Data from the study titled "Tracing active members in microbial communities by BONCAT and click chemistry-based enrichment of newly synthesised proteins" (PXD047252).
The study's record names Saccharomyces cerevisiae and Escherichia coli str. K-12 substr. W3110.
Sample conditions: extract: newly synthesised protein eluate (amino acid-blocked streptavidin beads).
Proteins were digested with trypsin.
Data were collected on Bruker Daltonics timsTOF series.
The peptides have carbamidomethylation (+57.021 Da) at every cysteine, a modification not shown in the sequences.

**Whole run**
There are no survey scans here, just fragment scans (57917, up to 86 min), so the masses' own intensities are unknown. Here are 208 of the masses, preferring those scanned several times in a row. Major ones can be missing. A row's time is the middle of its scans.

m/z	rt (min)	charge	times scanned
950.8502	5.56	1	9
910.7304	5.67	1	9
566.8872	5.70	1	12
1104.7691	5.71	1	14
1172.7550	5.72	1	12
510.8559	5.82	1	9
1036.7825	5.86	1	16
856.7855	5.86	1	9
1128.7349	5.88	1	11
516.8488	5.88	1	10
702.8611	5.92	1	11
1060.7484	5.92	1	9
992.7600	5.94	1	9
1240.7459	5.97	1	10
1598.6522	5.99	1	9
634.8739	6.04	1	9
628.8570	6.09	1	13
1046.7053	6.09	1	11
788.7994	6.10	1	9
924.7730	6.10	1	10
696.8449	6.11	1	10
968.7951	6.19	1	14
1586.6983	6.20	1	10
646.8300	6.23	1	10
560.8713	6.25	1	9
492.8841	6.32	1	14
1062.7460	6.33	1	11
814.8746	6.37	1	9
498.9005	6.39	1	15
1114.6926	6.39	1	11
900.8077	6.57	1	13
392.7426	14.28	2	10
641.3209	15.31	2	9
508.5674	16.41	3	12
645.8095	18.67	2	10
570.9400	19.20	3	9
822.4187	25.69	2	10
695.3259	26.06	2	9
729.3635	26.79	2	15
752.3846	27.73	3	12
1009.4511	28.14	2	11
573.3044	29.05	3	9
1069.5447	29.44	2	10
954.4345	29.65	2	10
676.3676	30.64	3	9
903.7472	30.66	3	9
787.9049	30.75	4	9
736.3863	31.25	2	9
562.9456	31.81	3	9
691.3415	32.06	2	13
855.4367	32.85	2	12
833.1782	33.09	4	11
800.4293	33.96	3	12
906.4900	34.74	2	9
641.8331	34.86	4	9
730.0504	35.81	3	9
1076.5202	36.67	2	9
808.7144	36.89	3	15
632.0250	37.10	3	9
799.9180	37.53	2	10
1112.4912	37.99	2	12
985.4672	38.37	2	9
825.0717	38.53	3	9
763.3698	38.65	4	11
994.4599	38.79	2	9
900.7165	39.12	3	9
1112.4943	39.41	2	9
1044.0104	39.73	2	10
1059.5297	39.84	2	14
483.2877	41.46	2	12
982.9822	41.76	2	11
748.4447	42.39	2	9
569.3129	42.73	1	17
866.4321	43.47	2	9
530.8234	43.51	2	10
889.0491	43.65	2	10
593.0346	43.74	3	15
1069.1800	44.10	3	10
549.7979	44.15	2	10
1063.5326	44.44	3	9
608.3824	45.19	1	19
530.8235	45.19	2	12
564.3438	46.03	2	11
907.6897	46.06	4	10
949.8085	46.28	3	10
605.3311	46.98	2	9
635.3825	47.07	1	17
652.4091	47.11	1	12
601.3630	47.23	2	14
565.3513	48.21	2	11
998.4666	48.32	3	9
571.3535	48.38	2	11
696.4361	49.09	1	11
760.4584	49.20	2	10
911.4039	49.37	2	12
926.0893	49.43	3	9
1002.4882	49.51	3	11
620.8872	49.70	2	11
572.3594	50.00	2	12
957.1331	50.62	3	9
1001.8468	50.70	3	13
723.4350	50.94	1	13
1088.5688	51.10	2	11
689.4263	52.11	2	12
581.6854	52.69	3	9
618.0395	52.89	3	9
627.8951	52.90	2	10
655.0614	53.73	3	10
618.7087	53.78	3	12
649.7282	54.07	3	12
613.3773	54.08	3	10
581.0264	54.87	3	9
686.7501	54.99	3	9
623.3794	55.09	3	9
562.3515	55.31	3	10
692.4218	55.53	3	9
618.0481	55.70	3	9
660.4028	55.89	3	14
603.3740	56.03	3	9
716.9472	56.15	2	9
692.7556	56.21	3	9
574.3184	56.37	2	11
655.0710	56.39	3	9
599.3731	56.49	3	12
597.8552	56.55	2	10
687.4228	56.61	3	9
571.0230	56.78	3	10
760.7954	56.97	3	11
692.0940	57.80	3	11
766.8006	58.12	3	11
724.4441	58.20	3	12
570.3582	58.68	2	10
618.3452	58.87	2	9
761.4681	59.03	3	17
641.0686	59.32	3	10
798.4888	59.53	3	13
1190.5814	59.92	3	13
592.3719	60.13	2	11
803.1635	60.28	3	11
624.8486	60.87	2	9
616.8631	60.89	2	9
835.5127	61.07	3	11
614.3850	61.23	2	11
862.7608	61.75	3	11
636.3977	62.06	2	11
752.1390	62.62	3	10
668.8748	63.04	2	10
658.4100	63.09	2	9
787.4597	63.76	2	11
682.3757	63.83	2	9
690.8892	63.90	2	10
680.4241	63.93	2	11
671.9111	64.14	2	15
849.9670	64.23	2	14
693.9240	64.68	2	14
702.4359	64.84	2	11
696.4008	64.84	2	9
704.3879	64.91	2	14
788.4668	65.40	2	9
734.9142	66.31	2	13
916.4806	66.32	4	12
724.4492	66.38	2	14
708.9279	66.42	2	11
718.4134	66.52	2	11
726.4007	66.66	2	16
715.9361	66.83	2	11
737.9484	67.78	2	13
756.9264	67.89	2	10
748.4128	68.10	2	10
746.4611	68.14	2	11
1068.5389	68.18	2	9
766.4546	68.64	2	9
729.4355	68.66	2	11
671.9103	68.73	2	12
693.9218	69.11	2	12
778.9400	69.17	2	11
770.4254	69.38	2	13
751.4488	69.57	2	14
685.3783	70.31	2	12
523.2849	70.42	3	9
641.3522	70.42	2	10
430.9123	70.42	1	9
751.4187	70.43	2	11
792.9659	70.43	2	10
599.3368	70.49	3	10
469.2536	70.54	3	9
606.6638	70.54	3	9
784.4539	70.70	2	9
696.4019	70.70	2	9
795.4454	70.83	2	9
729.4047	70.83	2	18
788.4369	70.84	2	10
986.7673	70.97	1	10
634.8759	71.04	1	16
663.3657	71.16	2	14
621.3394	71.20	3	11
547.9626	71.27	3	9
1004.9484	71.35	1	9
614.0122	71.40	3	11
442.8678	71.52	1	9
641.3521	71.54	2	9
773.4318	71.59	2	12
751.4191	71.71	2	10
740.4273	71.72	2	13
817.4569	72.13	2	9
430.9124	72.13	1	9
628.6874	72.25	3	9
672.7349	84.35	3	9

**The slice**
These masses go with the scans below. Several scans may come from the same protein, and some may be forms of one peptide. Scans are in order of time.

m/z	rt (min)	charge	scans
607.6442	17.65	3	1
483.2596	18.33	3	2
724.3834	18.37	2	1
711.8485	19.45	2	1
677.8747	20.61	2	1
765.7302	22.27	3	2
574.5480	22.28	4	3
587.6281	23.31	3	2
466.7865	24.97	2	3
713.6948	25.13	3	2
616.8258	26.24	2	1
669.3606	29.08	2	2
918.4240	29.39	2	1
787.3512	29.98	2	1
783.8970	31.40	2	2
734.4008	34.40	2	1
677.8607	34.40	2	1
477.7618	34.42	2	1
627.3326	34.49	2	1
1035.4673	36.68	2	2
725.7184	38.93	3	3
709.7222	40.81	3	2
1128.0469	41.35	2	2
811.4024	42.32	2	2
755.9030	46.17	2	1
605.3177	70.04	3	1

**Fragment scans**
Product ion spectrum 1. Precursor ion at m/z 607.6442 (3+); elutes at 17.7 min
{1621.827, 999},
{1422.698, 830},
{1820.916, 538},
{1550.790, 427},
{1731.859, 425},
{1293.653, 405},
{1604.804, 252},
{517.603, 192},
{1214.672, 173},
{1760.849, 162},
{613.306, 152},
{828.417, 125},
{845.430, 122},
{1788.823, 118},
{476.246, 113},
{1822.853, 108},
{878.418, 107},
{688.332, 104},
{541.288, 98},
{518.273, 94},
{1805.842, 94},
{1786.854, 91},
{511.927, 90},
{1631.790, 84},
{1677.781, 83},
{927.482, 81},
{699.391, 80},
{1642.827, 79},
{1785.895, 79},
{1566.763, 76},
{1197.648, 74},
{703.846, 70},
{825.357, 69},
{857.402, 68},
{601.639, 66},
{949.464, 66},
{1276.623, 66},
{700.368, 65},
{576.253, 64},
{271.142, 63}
Putative peptide: AQAKEQGYVETLDGRR (fairly high)
Protein: DNA polymerase I (polA, P00582)
Labelled peaks:
- 271.142: b3
- 517.603: y13³⁺
- 601.639: prec-H2O³⁺
- 699.391: y6-H2O
- 700.368: y6-NH3
- 1276.623: y11-NH3
- 1293.653: y11
- 1422.698: y12
- 1550.790: y13
- 1604.804: y14-NH3
- 1621.827: y14
- 1820.916: prec
Probably co-isolated: EQGLHFYAAGHHATER (3+), giving y4 476.246, y5 613.306, y8 878.418, y9 949.464, y14 1566.763

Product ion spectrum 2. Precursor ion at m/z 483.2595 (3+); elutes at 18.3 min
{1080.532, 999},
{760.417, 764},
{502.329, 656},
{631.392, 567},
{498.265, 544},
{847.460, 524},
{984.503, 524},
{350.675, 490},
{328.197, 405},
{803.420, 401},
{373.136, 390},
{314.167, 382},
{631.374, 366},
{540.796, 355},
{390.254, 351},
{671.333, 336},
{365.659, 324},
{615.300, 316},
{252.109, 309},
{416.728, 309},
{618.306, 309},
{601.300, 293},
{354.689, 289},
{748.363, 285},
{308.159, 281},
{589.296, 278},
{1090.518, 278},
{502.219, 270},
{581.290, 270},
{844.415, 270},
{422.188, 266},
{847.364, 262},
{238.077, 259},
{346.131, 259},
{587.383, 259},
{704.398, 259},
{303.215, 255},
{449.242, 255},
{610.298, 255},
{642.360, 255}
Putative peptide: VLHNHSEELTLR (high)
Protein: DNA polymerase I (polA, P00582)
Labelled peaks:
- 502.329: y4
- 618.306: y10²⁺
- 631.374: y5
- 671.333: b6-NH3
- 760.417: y6
- 847.460: y7
- 984.503: y8
- 1080.532: y9-H2O

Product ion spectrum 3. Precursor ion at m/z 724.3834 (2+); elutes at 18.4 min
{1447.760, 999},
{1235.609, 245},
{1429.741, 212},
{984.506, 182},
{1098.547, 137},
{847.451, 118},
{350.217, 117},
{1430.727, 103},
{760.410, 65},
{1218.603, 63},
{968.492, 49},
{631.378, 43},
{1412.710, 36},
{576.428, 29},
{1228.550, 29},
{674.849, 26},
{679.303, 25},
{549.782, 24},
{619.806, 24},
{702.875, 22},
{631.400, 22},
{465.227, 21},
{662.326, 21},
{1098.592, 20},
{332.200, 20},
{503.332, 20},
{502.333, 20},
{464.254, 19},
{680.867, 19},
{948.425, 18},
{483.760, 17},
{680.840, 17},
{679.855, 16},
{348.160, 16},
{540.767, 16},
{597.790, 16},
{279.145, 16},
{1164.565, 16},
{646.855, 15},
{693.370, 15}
Same neutral mass as scan 2, at another charge and at about the same time. Shared peaks include that scan's y4, y5, y6, y7 and y8.
Putative peptide: VLHNHSEELTLR (high)
Protein: DNA polymerase I (polA, P00582)
Labelled peaks:
- 350.217: b3
- 464.254: b4
- 483.760: y8-H2O²⁺
- 502.333: y4
- 540.767: y9-H2O²⁺
- 549.782: y9²⁺
- 631.378: y5
- 674.849: y11²⁺
- 760.410: y6
- 847.451: y7
- 984.506: y8
- 1098.547: y9
- 1235.609: y10
- 1447.760: prec

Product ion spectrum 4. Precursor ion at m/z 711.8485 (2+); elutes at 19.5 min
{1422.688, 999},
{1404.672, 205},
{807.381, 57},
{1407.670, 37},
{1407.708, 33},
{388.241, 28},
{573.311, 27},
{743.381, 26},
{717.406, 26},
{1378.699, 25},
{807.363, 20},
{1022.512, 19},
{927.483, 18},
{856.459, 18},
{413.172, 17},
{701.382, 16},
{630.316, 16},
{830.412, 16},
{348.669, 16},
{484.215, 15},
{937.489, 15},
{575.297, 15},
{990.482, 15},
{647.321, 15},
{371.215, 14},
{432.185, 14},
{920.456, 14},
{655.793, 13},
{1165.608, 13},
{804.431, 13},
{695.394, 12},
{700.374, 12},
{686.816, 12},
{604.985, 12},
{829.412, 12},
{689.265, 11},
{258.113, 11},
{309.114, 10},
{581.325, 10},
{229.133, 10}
Putative peptide: EQGYVETLDGRR (fairly high)
Protein: DNA polymerase I (polA, P00582)
Labelled peaks:
- 258.113: b2
- 371.215: y3-NH3
- 388.241: y3
- 647.321: y11²⁺
- 689.265: b6-NH3
- 700.374: y6-NH3
- 717.406: y6
- 807.363: b7
- 829.412: y7-NH3
- 920.456: b8
- 927.483: y8-H2O
- 1165.608: y10

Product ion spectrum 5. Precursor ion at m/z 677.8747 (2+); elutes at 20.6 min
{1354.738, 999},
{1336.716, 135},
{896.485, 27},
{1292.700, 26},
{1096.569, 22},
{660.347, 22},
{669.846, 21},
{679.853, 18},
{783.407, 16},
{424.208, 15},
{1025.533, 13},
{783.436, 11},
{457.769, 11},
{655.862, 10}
Putative peptide: QLAELPRAETAR (low)
Protein: Histidinol dehydrogenase (hisD, P06988), if the peptide is right
Labelled peaks:
- 783.407: y7-NH3
- 896.485: y8-NH3
- 1025.533: y9-NH3
- 1096.569: y10-NH3
- 1354.738: prec

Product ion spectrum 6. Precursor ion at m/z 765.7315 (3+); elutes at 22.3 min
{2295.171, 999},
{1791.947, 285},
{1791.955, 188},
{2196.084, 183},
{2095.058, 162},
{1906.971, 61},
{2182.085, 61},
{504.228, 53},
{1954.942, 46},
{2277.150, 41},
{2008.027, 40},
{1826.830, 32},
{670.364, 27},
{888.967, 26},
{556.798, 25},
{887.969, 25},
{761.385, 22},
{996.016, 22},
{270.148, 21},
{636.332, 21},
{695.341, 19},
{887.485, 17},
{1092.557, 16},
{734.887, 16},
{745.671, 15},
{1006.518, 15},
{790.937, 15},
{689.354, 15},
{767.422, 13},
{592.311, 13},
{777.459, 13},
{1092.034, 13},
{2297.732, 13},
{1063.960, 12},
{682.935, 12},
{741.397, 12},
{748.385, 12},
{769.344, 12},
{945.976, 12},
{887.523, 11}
Putative peptide: LSSTDPNLQNIPVRNEEGRR (fairly high)
Protein: DNA polymerase I (polA, P00582)
Labelled peaks:
- 270.148: b3-H2O
- 504.228: b5
- 556.798: y9²⁺
- 670.364: y11²⁺
- 790.937: y13²⁺
- 887.485: y15-H2O²⁺
- 887.969: y15-NH3²⁺
- 996.016: y17-NH3²⁺
- 1791.955: y15
- 1906.971: y16
- 2008.027: y17
- 2095.058: y18
- 2182.085: y19
- 2295.171: prec

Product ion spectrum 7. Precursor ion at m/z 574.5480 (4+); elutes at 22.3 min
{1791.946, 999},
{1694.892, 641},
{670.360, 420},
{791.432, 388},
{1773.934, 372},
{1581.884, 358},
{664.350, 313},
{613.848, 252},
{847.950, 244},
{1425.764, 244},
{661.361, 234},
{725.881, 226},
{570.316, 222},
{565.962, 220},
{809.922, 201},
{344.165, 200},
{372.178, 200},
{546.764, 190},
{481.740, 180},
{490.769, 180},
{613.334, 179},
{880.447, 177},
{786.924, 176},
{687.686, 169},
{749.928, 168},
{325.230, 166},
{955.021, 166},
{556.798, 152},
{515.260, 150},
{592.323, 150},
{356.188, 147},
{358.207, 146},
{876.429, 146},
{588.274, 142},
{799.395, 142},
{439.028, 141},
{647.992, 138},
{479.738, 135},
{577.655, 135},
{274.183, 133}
Same neutral mass as scan 6, at another charge and at about the same time. Shared peaks include that scan's y9²⁺, y11²⁺ and y15.
Putative peptide: LSSTDPNLQNIPVRNEEGRR (fairly high)
Protein: DNA polymerase I (polA, P00582)
Labelled peaks:
- 356.188: NLQ internal
- 556.798: y9²⁺
- 613.334: y10²⁺
- 670.360: y11²⁺
- 725.881: y12-NH3²⁺
- 847.950: y14²⁺
- 1694.892: y14
- 1773.934: y15-H2O
- 1791.946: y15

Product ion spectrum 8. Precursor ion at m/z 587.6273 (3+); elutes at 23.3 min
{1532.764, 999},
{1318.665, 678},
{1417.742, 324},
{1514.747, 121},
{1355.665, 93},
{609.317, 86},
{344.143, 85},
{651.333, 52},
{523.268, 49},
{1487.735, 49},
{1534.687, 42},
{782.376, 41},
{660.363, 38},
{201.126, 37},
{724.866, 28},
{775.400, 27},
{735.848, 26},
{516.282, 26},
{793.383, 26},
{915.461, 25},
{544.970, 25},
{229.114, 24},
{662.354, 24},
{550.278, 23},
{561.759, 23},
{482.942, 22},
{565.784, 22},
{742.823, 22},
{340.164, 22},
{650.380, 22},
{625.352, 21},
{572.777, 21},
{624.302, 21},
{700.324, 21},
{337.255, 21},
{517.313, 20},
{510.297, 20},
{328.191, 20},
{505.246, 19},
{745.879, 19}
Putative peptide: DLDVTATNRETLEQR (fairly high)
Protein: Carbonic anhydrase 2 (can, P61517)
Labelled peaks:
- 201.126: a2
- 344.143: b3
- 523.268: y8²⁺
- 609.317: y10²⁺
- 651.333: y11-NH3²⁺
- 775.400: y6
- 1318.665: y11
- 1417.742: y12
- 1514.747: y13-H2O
- 1532.764: y13

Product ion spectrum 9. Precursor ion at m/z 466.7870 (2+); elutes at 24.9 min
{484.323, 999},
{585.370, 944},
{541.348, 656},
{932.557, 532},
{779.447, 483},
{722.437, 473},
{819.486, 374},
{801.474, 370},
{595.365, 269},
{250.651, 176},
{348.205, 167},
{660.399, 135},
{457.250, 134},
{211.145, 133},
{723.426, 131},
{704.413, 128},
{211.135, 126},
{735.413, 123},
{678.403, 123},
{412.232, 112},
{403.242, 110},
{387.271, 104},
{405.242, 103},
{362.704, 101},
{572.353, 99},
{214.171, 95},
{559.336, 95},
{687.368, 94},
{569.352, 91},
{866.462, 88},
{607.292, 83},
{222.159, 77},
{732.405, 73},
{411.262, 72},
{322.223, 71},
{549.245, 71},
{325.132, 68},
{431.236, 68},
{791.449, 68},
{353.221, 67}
Putative peptide: LPHPIRSL (very low); or LPPHIRSL (very low)
Labelled peaks (best match):
- 211.145: b2
- 348.205: b3
- 585.370: y5
- 722.437: y6
- 801.474: b7
- 819.486: y7

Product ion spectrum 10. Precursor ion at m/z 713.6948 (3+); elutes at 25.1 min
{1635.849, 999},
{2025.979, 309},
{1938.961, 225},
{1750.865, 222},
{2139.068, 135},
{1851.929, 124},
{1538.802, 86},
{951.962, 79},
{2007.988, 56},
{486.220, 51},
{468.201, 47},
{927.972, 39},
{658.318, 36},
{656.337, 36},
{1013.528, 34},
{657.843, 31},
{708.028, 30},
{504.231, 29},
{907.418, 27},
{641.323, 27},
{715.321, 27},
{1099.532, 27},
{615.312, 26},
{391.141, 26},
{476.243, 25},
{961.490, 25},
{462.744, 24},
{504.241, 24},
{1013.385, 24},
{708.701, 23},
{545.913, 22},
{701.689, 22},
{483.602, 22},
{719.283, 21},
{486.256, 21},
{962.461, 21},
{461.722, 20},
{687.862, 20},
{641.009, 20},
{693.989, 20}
Against scan 6, this peptide measures about 156.11 Da lighter. The peaks in common include scan 6's b5. Shifted by that mass: that scan's y15 to 1635.849 (y14 here), y16 to 1750.865 (y15 here), y17 to 1851.929 (y16 here), y18 to 1938.961 (y17 here), y19 to 2025.979 (y18 here).
Putative peptide: LSSTDPNLQNIPVRNEEGR (fairly high)
Protein: DNA polymerase I (polA, P00582)
Labelled peaks:
- 391.141: SSTD internal
- 486.220: b5-H2O
- 504.231: b5
- 656.337: y11²⁺
- 708.028: prec-NH3³⁺
- 715.321: b7
- 1538.802: y13
- 1635.849: y14
- 1750.865: y15
- 1851.929: y16
- 1938.961: y17
- 2007.988: y18-H2O
- 2025.979: y18
- 2139.068: prec

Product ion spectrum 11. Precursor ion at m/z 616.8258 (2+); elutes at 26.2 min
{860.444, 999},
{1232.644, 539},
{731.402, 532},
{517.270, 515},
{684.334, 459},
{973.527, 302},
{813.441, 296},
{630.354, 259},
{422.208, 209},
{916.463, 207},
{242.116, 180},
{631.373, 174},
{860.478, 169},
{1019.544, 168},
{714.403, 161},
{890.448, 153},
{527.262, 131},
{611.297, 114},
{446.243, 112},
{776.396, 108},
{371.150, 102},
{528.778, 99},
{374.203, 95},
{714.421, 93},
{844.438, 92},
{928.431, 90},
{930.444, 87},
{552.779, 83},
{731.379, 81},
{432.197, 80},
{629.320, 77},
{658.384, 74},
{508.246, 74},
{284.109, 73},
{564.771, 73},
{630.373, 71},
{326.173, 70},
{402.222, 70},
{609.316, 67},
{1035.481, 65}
Putative peptide: ASTIETLAAAER (high)
Protein: Histidinol dehydrogenase (hisD, P06988)
Labelled peaks:
- 242.116: b3-H2O
- 422.208: y8-NH3²⁺
- 517.270: y5
- 630.354: y6
- 731.402: y7
- 860.444: y8
- 973.527: y9
- 1232.644: prec

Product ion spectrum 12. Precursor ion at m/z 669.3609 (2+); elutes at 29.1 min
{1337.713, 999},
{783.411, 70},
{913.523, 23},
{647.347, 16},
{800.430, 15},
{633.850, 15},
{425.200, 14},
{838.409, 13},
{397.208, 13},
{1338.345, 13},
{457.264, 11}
Putative peptide: [Gln->pyro-Glu]-QLAELPRAETAR (low)
Protein: Histidinol dehydrogenase (hisD, P06988), if the peptide is right
Labelled peaks:
- 397.208: a4
- 425.200: b4
- 457.264: y8²⁺
- 783.411: y7-NH3
- 800.430: y7
- 913.523: y8
- 1337.713: prec

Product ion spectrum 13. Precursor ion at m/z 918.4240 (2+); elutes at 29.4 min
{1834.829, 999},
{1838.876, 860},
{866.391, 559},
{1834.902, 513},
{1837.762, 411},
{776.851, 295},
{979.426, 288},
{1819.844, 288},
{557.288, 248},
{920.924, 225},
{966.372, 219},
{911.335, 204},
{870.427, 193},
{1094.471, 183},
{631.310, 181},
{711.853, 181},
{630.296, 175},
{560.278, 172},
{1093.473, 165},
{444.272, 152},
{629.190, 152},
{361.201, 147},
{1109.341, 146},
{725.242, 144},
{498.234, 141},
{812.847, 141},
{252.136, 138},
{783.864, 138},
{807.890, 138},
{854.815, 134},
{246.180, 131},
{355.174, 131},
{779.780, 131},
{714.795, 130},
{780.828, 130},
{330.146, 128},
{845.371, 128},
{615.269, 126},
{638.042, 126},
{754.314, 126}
Putative peptide: NTIIDWNSCTAEQQR (low)
Protein: Histidinol dehydrogenase (hisD, P06988), if the peptide is right
Labelled peaks:
- 557.288: b5
- 560.278: y4
- 631.310: y5
- 979.426: y8
- 1093.473: y9
- 1094.471: y9 13C

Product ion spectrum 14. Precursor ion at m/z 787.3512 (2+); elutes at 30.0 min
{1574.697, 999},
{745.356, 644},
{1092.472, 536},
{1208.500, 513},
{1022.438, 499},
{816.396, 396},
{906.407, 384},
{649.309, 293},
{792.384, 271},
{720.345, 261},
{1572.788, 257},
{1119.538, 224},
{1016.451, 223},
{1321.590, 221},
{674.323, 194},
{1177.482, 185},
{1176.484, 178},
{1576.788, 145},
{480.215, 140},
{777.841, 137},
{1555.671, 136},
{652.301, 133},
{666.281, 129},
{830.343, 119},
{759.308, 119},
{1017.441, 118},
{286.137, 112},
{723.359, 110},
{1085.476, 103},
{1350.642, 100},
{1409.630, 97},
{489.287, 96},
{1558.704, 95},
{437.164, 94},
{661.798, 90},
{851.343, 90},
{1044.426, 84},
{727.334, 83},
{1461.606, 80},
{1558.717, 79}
Putative peptide: no peptide assigned

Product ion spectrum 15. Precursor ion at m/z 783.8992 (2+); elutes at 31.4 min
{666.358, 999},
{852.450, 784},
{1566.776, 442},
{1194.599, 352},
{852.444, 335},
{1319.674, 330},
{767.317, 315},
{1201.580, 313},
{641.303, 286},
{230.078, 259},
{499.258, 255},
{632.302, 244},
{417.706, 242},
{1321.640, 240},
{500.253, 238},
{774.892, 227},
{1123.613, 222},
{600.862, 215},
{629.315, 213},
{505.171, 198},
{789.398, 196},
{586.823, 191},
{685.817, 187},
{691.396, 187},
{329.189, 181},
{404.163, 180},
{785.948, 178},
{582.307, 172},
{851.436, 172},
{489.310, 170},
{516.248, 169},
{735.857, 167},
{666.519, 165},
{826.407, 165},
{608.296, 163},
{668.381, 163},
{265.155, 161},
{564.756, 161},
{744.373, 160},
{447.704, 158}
Putative peptide: unknown

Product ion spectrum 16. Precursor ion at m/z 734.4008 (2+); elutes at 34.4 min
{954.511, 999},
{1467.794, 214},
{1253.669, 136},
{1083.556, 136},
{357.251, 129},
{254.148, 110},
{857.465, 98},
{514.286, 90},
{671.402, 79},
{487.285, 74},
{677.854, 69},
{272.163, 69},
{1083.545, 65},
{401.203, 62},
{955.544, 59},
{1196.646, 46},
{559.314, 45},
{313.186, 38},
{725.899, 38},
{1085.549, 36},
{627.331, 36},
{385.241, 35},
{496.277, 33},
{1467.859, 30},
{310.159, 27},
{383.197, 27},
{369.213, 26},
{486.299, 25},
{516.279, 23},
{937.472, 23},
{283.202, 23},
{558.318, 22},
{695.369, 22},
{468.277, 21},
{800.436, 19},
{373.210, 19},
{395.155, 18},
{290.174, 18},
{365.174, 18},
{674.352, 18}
Putative peptide: LTGLEPGELFVHR (high)
Protein: Carbonic anhydrase 2 (can, P61517)
Labelled peaks:
- 254.148: b3-H2O
- 272.163: b3
- 357.251: a4
- 385.241: b4
- 401.203: TGLE internal
- 496.277: b5-H2O
- 514.286: b5
- 558.318: y4
- 627.331: y11²⁺
- 671.402: y5
- 677.854: y12²⁺
- 725.899: prec-NH3²⁺
- 800.436: y6
- 857.465: y7
- 937.472: y8-NH3
- 954.511: y8
- 1083.556: y9
- 1196.646: y10
- 1253.669: y11
- 1467.794: prec

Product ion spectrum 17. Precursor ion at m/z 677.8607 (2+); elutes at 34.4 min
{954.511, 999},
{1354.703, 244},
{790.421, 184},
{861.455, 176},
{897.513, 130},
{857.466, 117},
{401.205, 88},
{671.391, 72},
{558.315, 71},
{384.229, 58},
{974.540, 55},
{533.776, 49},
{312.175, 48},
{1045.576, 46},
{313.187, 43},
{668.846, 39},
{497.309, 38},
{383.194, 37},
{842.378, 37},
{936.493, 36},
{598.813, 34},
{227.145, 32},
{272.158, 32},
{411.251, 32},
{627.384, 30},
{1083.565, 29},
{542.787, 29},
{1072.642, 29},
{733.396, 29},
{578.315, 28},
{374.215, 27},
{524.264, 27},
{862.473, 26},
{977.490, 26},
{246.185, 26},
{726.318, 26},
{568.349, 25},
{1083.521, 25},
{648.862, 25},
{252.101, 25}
Compared with scan 16, the neutral mass is about 113.08 Da lighter. The peaks in common include that scan's y4, y5, y7, y8 and y9. Shifted by that mass: scan 16's b4 to 272.158 (b3 here), b5 to 401.205 (b4 here).
Putative peptide: TGLEPGELFVHR (high)
Protein: Carbonic anhydrase 2 (can, P61517)
Labelled peaks:
- 272.158: b3
- 312.175: y2
- 383.194: b4-H2O
- 401.205: b4
- 411.251: y3
- 533.776: y9-NH3²⁺
- 558.315: y4
- 598.813: y10²⁺
- 668.846: prec-H2O²⁺
- 671.391: y5
- 857.466: y7
- 936.493: y8-H2O
- 954.511: y8
- 1083.565: y9
- 1354.703: prec

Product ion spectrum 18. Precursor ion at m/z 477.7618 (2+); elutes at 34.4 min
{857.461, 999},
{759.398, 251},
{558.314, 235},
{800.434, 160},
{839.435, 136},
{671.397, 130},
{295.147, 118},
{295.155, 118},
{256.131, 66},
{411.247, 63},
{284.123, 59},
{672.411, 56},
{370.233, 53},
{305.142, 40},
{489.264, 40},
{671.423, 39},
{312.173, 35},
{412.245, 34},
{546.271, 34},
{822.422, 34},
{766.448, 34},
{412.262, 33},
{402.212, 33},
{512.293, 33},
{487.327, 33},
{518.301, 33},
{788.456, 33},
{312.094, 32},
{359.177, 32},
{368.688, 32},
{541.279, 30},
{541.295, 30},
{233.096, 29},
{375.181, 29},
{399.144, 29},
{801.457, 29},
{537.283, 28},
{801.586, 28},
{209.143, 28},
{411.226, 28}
Relative to scan 17, this peptide measures about 400.20 Da lighter. Recurring here: that scan's y2, y3, y4, y5 and y7.
Putative peptide: PGELFVHR (high)
Protein: Carbonic anhydrase 2 (can, P61517)
Labelled peaks:
- 256.131: a3
- 284.123: b3
- 295.155: y2-NH3
- 312.173: y2
- 411.247: y3
- 541.295: y4-NH3
- 558.314: y4
- 671.397: y5
- 800.434: y6
- 857.461: y7

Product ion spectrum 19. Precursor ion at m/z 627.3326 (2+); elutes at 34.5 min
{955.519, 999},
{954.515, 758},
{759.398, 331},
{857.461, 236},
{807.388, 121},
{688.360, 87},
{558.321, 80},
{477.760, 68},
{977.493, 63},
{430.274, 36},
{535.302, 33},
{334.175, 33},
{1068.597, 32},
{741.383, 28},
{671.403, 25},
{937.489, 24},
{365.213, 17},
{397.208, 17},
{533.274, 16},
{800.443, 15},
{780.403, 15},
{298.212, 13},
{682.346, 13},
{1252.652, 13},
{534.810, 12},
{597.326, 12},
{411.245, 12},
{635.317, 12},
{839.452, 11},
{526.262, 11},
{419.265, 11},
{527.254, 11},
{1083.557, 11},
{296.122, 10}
Compared with scan 17, the neutral mass is about 101.06 Da lighter. Shared peaks include that scan's y3, y4, y5, y7, y8 and y9.
Putative peptide: GLEPGELFVHR (high)
Protein: Carbonic anhydrase 2 (can, P61517)
Labelled peaks:
- 397.208: b4
- 411.245: y3
- 477.760: y8²⁺
- 533.274: y9-H2O²⁺
- 558.321: y4
- 671.403: y5
- 800.443: y6
- 839.452: y7-H2O
- 857.461: y7
- 937.489: y8-NH3
- 954.515: y8
- 1083.557: y9

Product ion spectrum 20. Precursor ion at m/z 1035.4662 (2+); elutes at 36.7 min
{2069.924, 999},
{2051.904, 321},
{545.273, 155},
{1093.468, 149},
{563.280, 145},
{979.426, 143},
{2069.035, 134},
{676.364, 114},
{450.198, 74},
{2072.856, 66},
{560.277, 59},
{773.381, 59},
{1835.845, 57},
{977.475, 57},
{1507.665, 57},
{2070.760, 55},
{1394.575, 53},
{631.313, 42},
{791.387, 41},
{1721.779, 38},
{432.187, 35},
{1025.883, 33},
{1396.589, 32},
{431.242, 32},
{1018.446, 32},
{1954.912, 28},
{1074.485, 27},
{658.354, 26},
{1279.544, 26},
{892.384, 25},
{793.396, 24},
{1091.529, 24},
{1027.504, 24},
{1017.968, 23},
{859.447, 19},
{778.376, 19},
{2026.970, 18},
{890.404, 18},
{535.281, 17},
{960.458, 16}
Putative peptide: SFNTIIDWNSCTAEQQR (high)
Protein: Histidinol dehydrogenase (hisD, P06988)
Labelled peaks:
- 431.242: y3
- 432.187: b4-H2O
- 450.198: b4
- 545.273: b5-H2O
- 560.277: y4
- 563.280: b5
- 631.313: y5
- 658.354: b6-H2O
- 676.364: b6
- 773.381: b7-H2O
- 791.387: b7
- 892.384: y7
- 960.458: b8-NH3
- 977.475: b8
- 979.426: y8
- 1074.485: b9-NH3
- 1091.529: b9
- 1093.468: y9
- 1279.544: y10
- 1394.575: y11
- 1507.665: y12
- 1721.779: y14
- 1835.845: y15
- 2069.924: prec

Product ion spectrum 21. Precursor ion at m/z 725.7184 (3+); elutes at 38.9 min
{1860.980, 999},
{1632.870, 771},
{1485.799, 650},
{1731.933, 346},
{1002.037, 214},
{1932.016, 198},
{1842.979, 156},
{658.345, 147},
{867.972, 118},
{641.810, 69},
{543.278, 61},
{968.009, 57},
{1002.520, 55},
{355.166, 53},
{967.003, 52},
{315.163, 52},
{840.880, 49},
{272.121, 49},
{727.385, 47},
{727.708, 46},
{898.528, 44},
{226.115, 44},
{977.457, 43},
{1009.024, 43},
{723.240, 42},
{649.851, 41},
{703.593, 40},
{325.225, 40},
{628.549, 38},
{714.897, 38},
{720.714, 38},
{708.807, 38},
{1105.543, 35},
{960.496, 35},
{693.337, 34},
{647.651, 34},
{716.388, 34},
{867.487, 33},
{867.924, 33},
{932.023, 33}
Putative peptide: ATAAEVFGLPLETVTSEQRR (fairly high)
Protein: DNA polymerase I (polA, P00582)
Labelled peaks:
- 226.115: b3-H2O
- 272.121: AAE internal
- 315.163: b4
- 543.278: b6
- 649.851: y11-NH3²⁺
- 658.345: y11²⁺
- 714.897: y12²⁺
- 1002.037: y18²⁺
- 1105.543: y9
- 1485.799: y13
- 1632.870: y14
- 1731.933: y15
- 1842.979: y16-H2O
- 1860.980: y16
- 1932.016: y17

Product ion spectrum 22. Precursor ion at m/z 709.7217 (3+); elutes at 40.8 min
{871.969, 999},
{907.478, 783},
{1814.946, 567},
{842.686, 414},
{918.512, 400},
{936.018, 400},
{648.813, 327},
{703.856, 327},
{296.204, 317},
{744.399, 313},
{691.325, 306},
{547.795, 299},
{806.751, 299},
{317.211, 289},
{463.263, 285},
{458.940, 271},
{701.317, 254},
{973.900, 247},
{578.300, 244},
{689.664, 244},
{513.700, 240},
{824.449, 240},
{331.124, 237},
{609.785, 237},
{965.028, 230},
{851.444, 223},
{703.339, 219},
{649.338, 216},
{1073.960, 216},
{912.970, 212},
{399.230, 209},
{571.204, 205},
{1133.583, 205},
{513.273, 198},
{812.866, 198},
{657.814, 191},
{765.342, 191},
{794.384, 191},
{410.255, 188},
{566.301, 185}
Putative peptide: VTIAPDDERVLLGVAGFQAR (fairly high)
Protein: tRNA-modifying protein YgfZ (ygfZ, P0ADE8)
Labelled peaks:
- 578.300: y5
- 649.338: y6
- 871.969: y16²⁺
- 907.478: y17²⁺
- 918.512: y9

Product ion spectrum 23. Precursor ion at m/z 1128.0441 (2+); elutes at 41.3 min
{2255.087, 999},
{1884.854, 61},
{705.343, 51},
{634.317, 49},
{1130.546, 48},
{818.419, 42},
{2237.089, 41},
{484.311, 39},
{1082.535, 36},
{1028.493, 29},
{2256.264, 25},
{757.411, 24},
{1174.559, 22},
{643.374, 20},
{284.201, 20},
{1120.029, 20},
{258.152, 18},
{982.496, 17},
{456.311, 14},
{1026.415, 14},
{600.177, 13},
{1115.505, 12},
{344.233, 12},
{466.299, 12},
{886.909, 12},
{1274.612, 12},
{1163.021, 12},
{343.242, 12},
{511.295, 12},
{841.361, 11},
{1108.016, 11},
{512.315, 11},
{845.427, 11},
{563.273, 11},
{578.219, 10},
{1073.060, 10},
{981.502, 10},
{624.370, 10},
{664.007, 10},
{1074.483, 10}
Putative peptide: SLGLISADSDDVTYIAADEATK (fairly high)
Protein: Bacterial microcompartment shell protein EutL (eutL, P76541)
Labelled peaks:
- 466.299: b5-H2O
- 484.311: b5
- 563.273: y5
- 624.370: b7-H2O
- 705.343: y7
- 757.411: b8
- 818.419: y8
- 981.502: y9
- 1074.483: b11
- 1082.535: y10
- 1274.612: b13
- 1884.854: y18
- 2255.087: prec

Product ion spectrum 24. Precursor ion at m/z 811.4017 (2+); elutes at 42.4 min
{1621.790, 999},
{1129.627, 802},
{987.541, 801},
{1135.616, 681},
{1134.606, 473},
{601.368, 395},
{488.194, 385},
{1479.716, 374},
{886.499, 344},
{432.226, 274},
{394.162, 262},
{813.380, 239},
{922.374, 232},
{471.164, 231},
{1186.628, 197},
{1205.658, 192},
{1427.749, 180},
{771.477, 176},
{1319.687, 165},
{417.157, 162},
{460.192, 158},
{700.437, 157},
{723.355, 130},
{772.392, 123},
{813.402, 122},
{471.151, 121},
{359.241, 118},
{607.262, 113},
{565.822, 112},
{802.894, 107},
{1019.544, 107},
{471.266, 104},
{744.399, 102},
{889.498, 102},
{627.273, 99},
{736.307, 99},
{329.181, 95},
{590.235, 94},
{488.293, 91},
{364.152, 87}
Putative peptide: AACNAFTDAVLEIAR (high)
Protein: Bacterial microcompartment shell protein EutL (eutL, P76541)
Labelled peaks:
- 359.241: y3
- 364.152: FTD internal
- 417.157: b4
- 471.164: b5-NH3
- 488.194: b5
- 601.368: y5
- 700.437: y6
- 736.307: b7
- 771.477: y7
- 802.894: prec-NH3²⁺
- 886.499: y8
- 922.374: b9
- 987.541: y9
- 1134.606: y10
- 1205.658: y11
- 1319.687: y12
- 1479.716: y13

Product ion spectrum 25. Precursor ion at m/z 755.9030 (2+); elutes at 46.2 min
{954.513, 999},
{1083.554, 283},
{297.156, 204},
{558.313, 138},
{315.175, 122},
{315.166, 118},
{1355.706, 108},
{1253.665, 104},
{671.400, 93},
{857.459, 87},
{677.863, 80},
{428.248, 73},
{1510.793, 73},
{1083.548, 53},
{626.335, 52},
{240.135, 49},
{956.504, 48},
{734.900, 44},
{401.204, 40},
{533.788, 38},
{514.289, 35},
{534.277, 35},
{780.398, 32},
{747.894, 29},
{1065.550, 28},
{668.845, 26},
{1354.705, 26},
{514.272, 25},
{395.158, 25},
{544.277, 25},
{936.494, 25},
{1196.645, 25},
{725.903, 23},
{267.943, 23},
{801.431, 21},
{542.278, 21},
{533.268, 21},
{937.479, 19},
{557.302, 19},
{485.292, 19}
Against scan 16, this peptide measures about 43.00 Da heavier. Shared peaks include scan 16's y4, y5, y7, y8, y9, y10, y11 and y12²⁺. Shifted by that mass: that scan's b3 to 315.166, b4 to 428.248.
Putative peptide: [Carbamyl]-LTGLEPGELFVHR (fairly high)
Protein: Carbonic anhydrase 2 (can, P61517)
Labelled peaks:
- 240.135: b2-H2O
- 297.156: b3-H2O
- 315.166: b3
- 401.204: TGLE internal
- 428.248: b4
- 533.268: y9-H2O²⁺
- 542.278: y9²⁺
- 544.277: PGELF internal
- 558.313: y4
- 668.845: b12²⁺
- 671.400: y5
- 677.863: y12²⁺
- 857.459: y7
- 936.494: y8-H2O
- 937.479: y8-NH3
- 954.513: y8
- 1065.550: y9-H2O
- 1083.554: y9
- 1196.645: y10
- 1253.665: y11
- 1354.705: y12
- 1510.793: prec

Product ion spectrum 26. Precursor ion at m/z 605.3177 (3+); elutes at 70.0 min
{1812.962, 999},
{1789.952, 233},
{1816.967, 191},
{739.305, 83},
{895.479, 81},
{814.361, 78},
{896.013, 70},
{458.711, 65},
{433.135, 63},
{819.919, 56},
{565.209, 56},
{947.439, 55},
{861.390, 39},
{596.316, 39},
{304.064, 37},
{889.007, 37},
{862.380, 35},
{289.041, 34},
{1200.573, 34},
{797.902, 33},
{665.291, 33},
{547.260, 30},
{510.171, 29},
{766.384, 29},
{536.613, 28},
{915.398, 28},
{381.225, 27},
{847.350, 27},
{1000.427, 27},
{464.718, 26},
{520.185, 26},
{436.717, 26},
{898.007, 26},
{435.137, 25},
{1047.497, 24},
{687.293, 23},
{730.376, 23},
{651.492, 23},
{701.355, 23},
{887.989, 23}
Putative peptide: unassigned

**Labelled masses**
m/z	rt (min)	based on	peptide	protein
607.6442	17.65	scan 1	AQAKEQGYVETLDGRR	polA
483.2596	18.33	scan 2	VLHNHSEELTLR	polA
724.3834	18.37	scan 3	VLHNHSEELTLR	polA
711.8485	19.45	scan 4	EQGYVETLDGRR	polA
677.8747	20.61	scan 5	QLAELPRAETAR (uncertain)	hisD, if the peptide is right
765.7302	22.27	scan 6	LSSTDPNLQNIPVRNEEGRR	polA
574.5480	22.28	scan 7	LSSTDPNLQNIPVRNEEGRR	polA
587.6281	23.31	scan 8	DLDVTATNRETLEQR	can
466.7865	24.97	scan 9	LPHPIRSL (only a guess)	-
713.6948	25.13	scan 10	LSSTDPNLQNIPVRNEEGR	polA
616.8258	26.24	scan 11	ASTIETLAAAER	hisD
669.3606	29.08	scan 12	[Gln->pyro-Glu]-QLAELPRAETAR (uncertain)	hisD, if the peptide is right
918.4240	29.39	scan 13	NTIIDWNSCTAEQQR (uncertain)	hisD, if the peptide is right
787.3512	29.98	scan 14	no label	-
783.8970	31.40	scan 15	no label	-
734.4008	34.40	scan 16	LTGLEPGELFVHR	can
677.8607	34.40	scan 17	TGLEPGELFVHR	can
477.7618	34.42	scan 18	PGELFVHR	can
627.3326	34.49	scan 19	GLEPGELFVHR	can
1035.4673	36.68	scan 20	SFNTIIDWNSCTAEQQR	hisD
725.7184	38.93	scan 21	ATAAEVFGLPLETVTSEQRR	polA
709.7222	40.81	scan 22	VTIAPDDERVLLGVAGFQAR	ygfZ
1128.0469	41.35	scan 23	SLGLISADSDDVTYIAADEATK	eutL
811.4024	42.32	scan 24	AACNAFTDAVLEIAR	eutL
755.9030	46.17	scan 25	[Carbamyl]-LTGLEPGELFVHR	can
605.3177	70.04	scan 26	no label	-

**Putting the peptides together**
- Scans 1, 2, 3, 4, 6, 7, 10 and 21: 6 peptides of DNA polymerase I (polA, P00582). These scans cover residues 551-562, 669-688, 736-755 and 807-822 of its 928 residues.
- Scans 8, 16, 17, 18, 19 and 25: 5 peptides of Carbonic anhydrase 2 (can, P61517). These scans cover residues 52-64 and 190-204 of its 220 residues.
- Scans 11 and 20: 2 peptides of Histidinol dehydrogenase (hisD, P06988). These scans cover residues 2-18 and 404-415 of its 434 residues. Scans 5, 12 and 13 may belong here too.
- Scans 23 and 24: 2 peptides of Bacterial microcompartment shell protein EutL (eutL, P76541). These scans cover residues 36-57 and 199-213 of its 219 residues.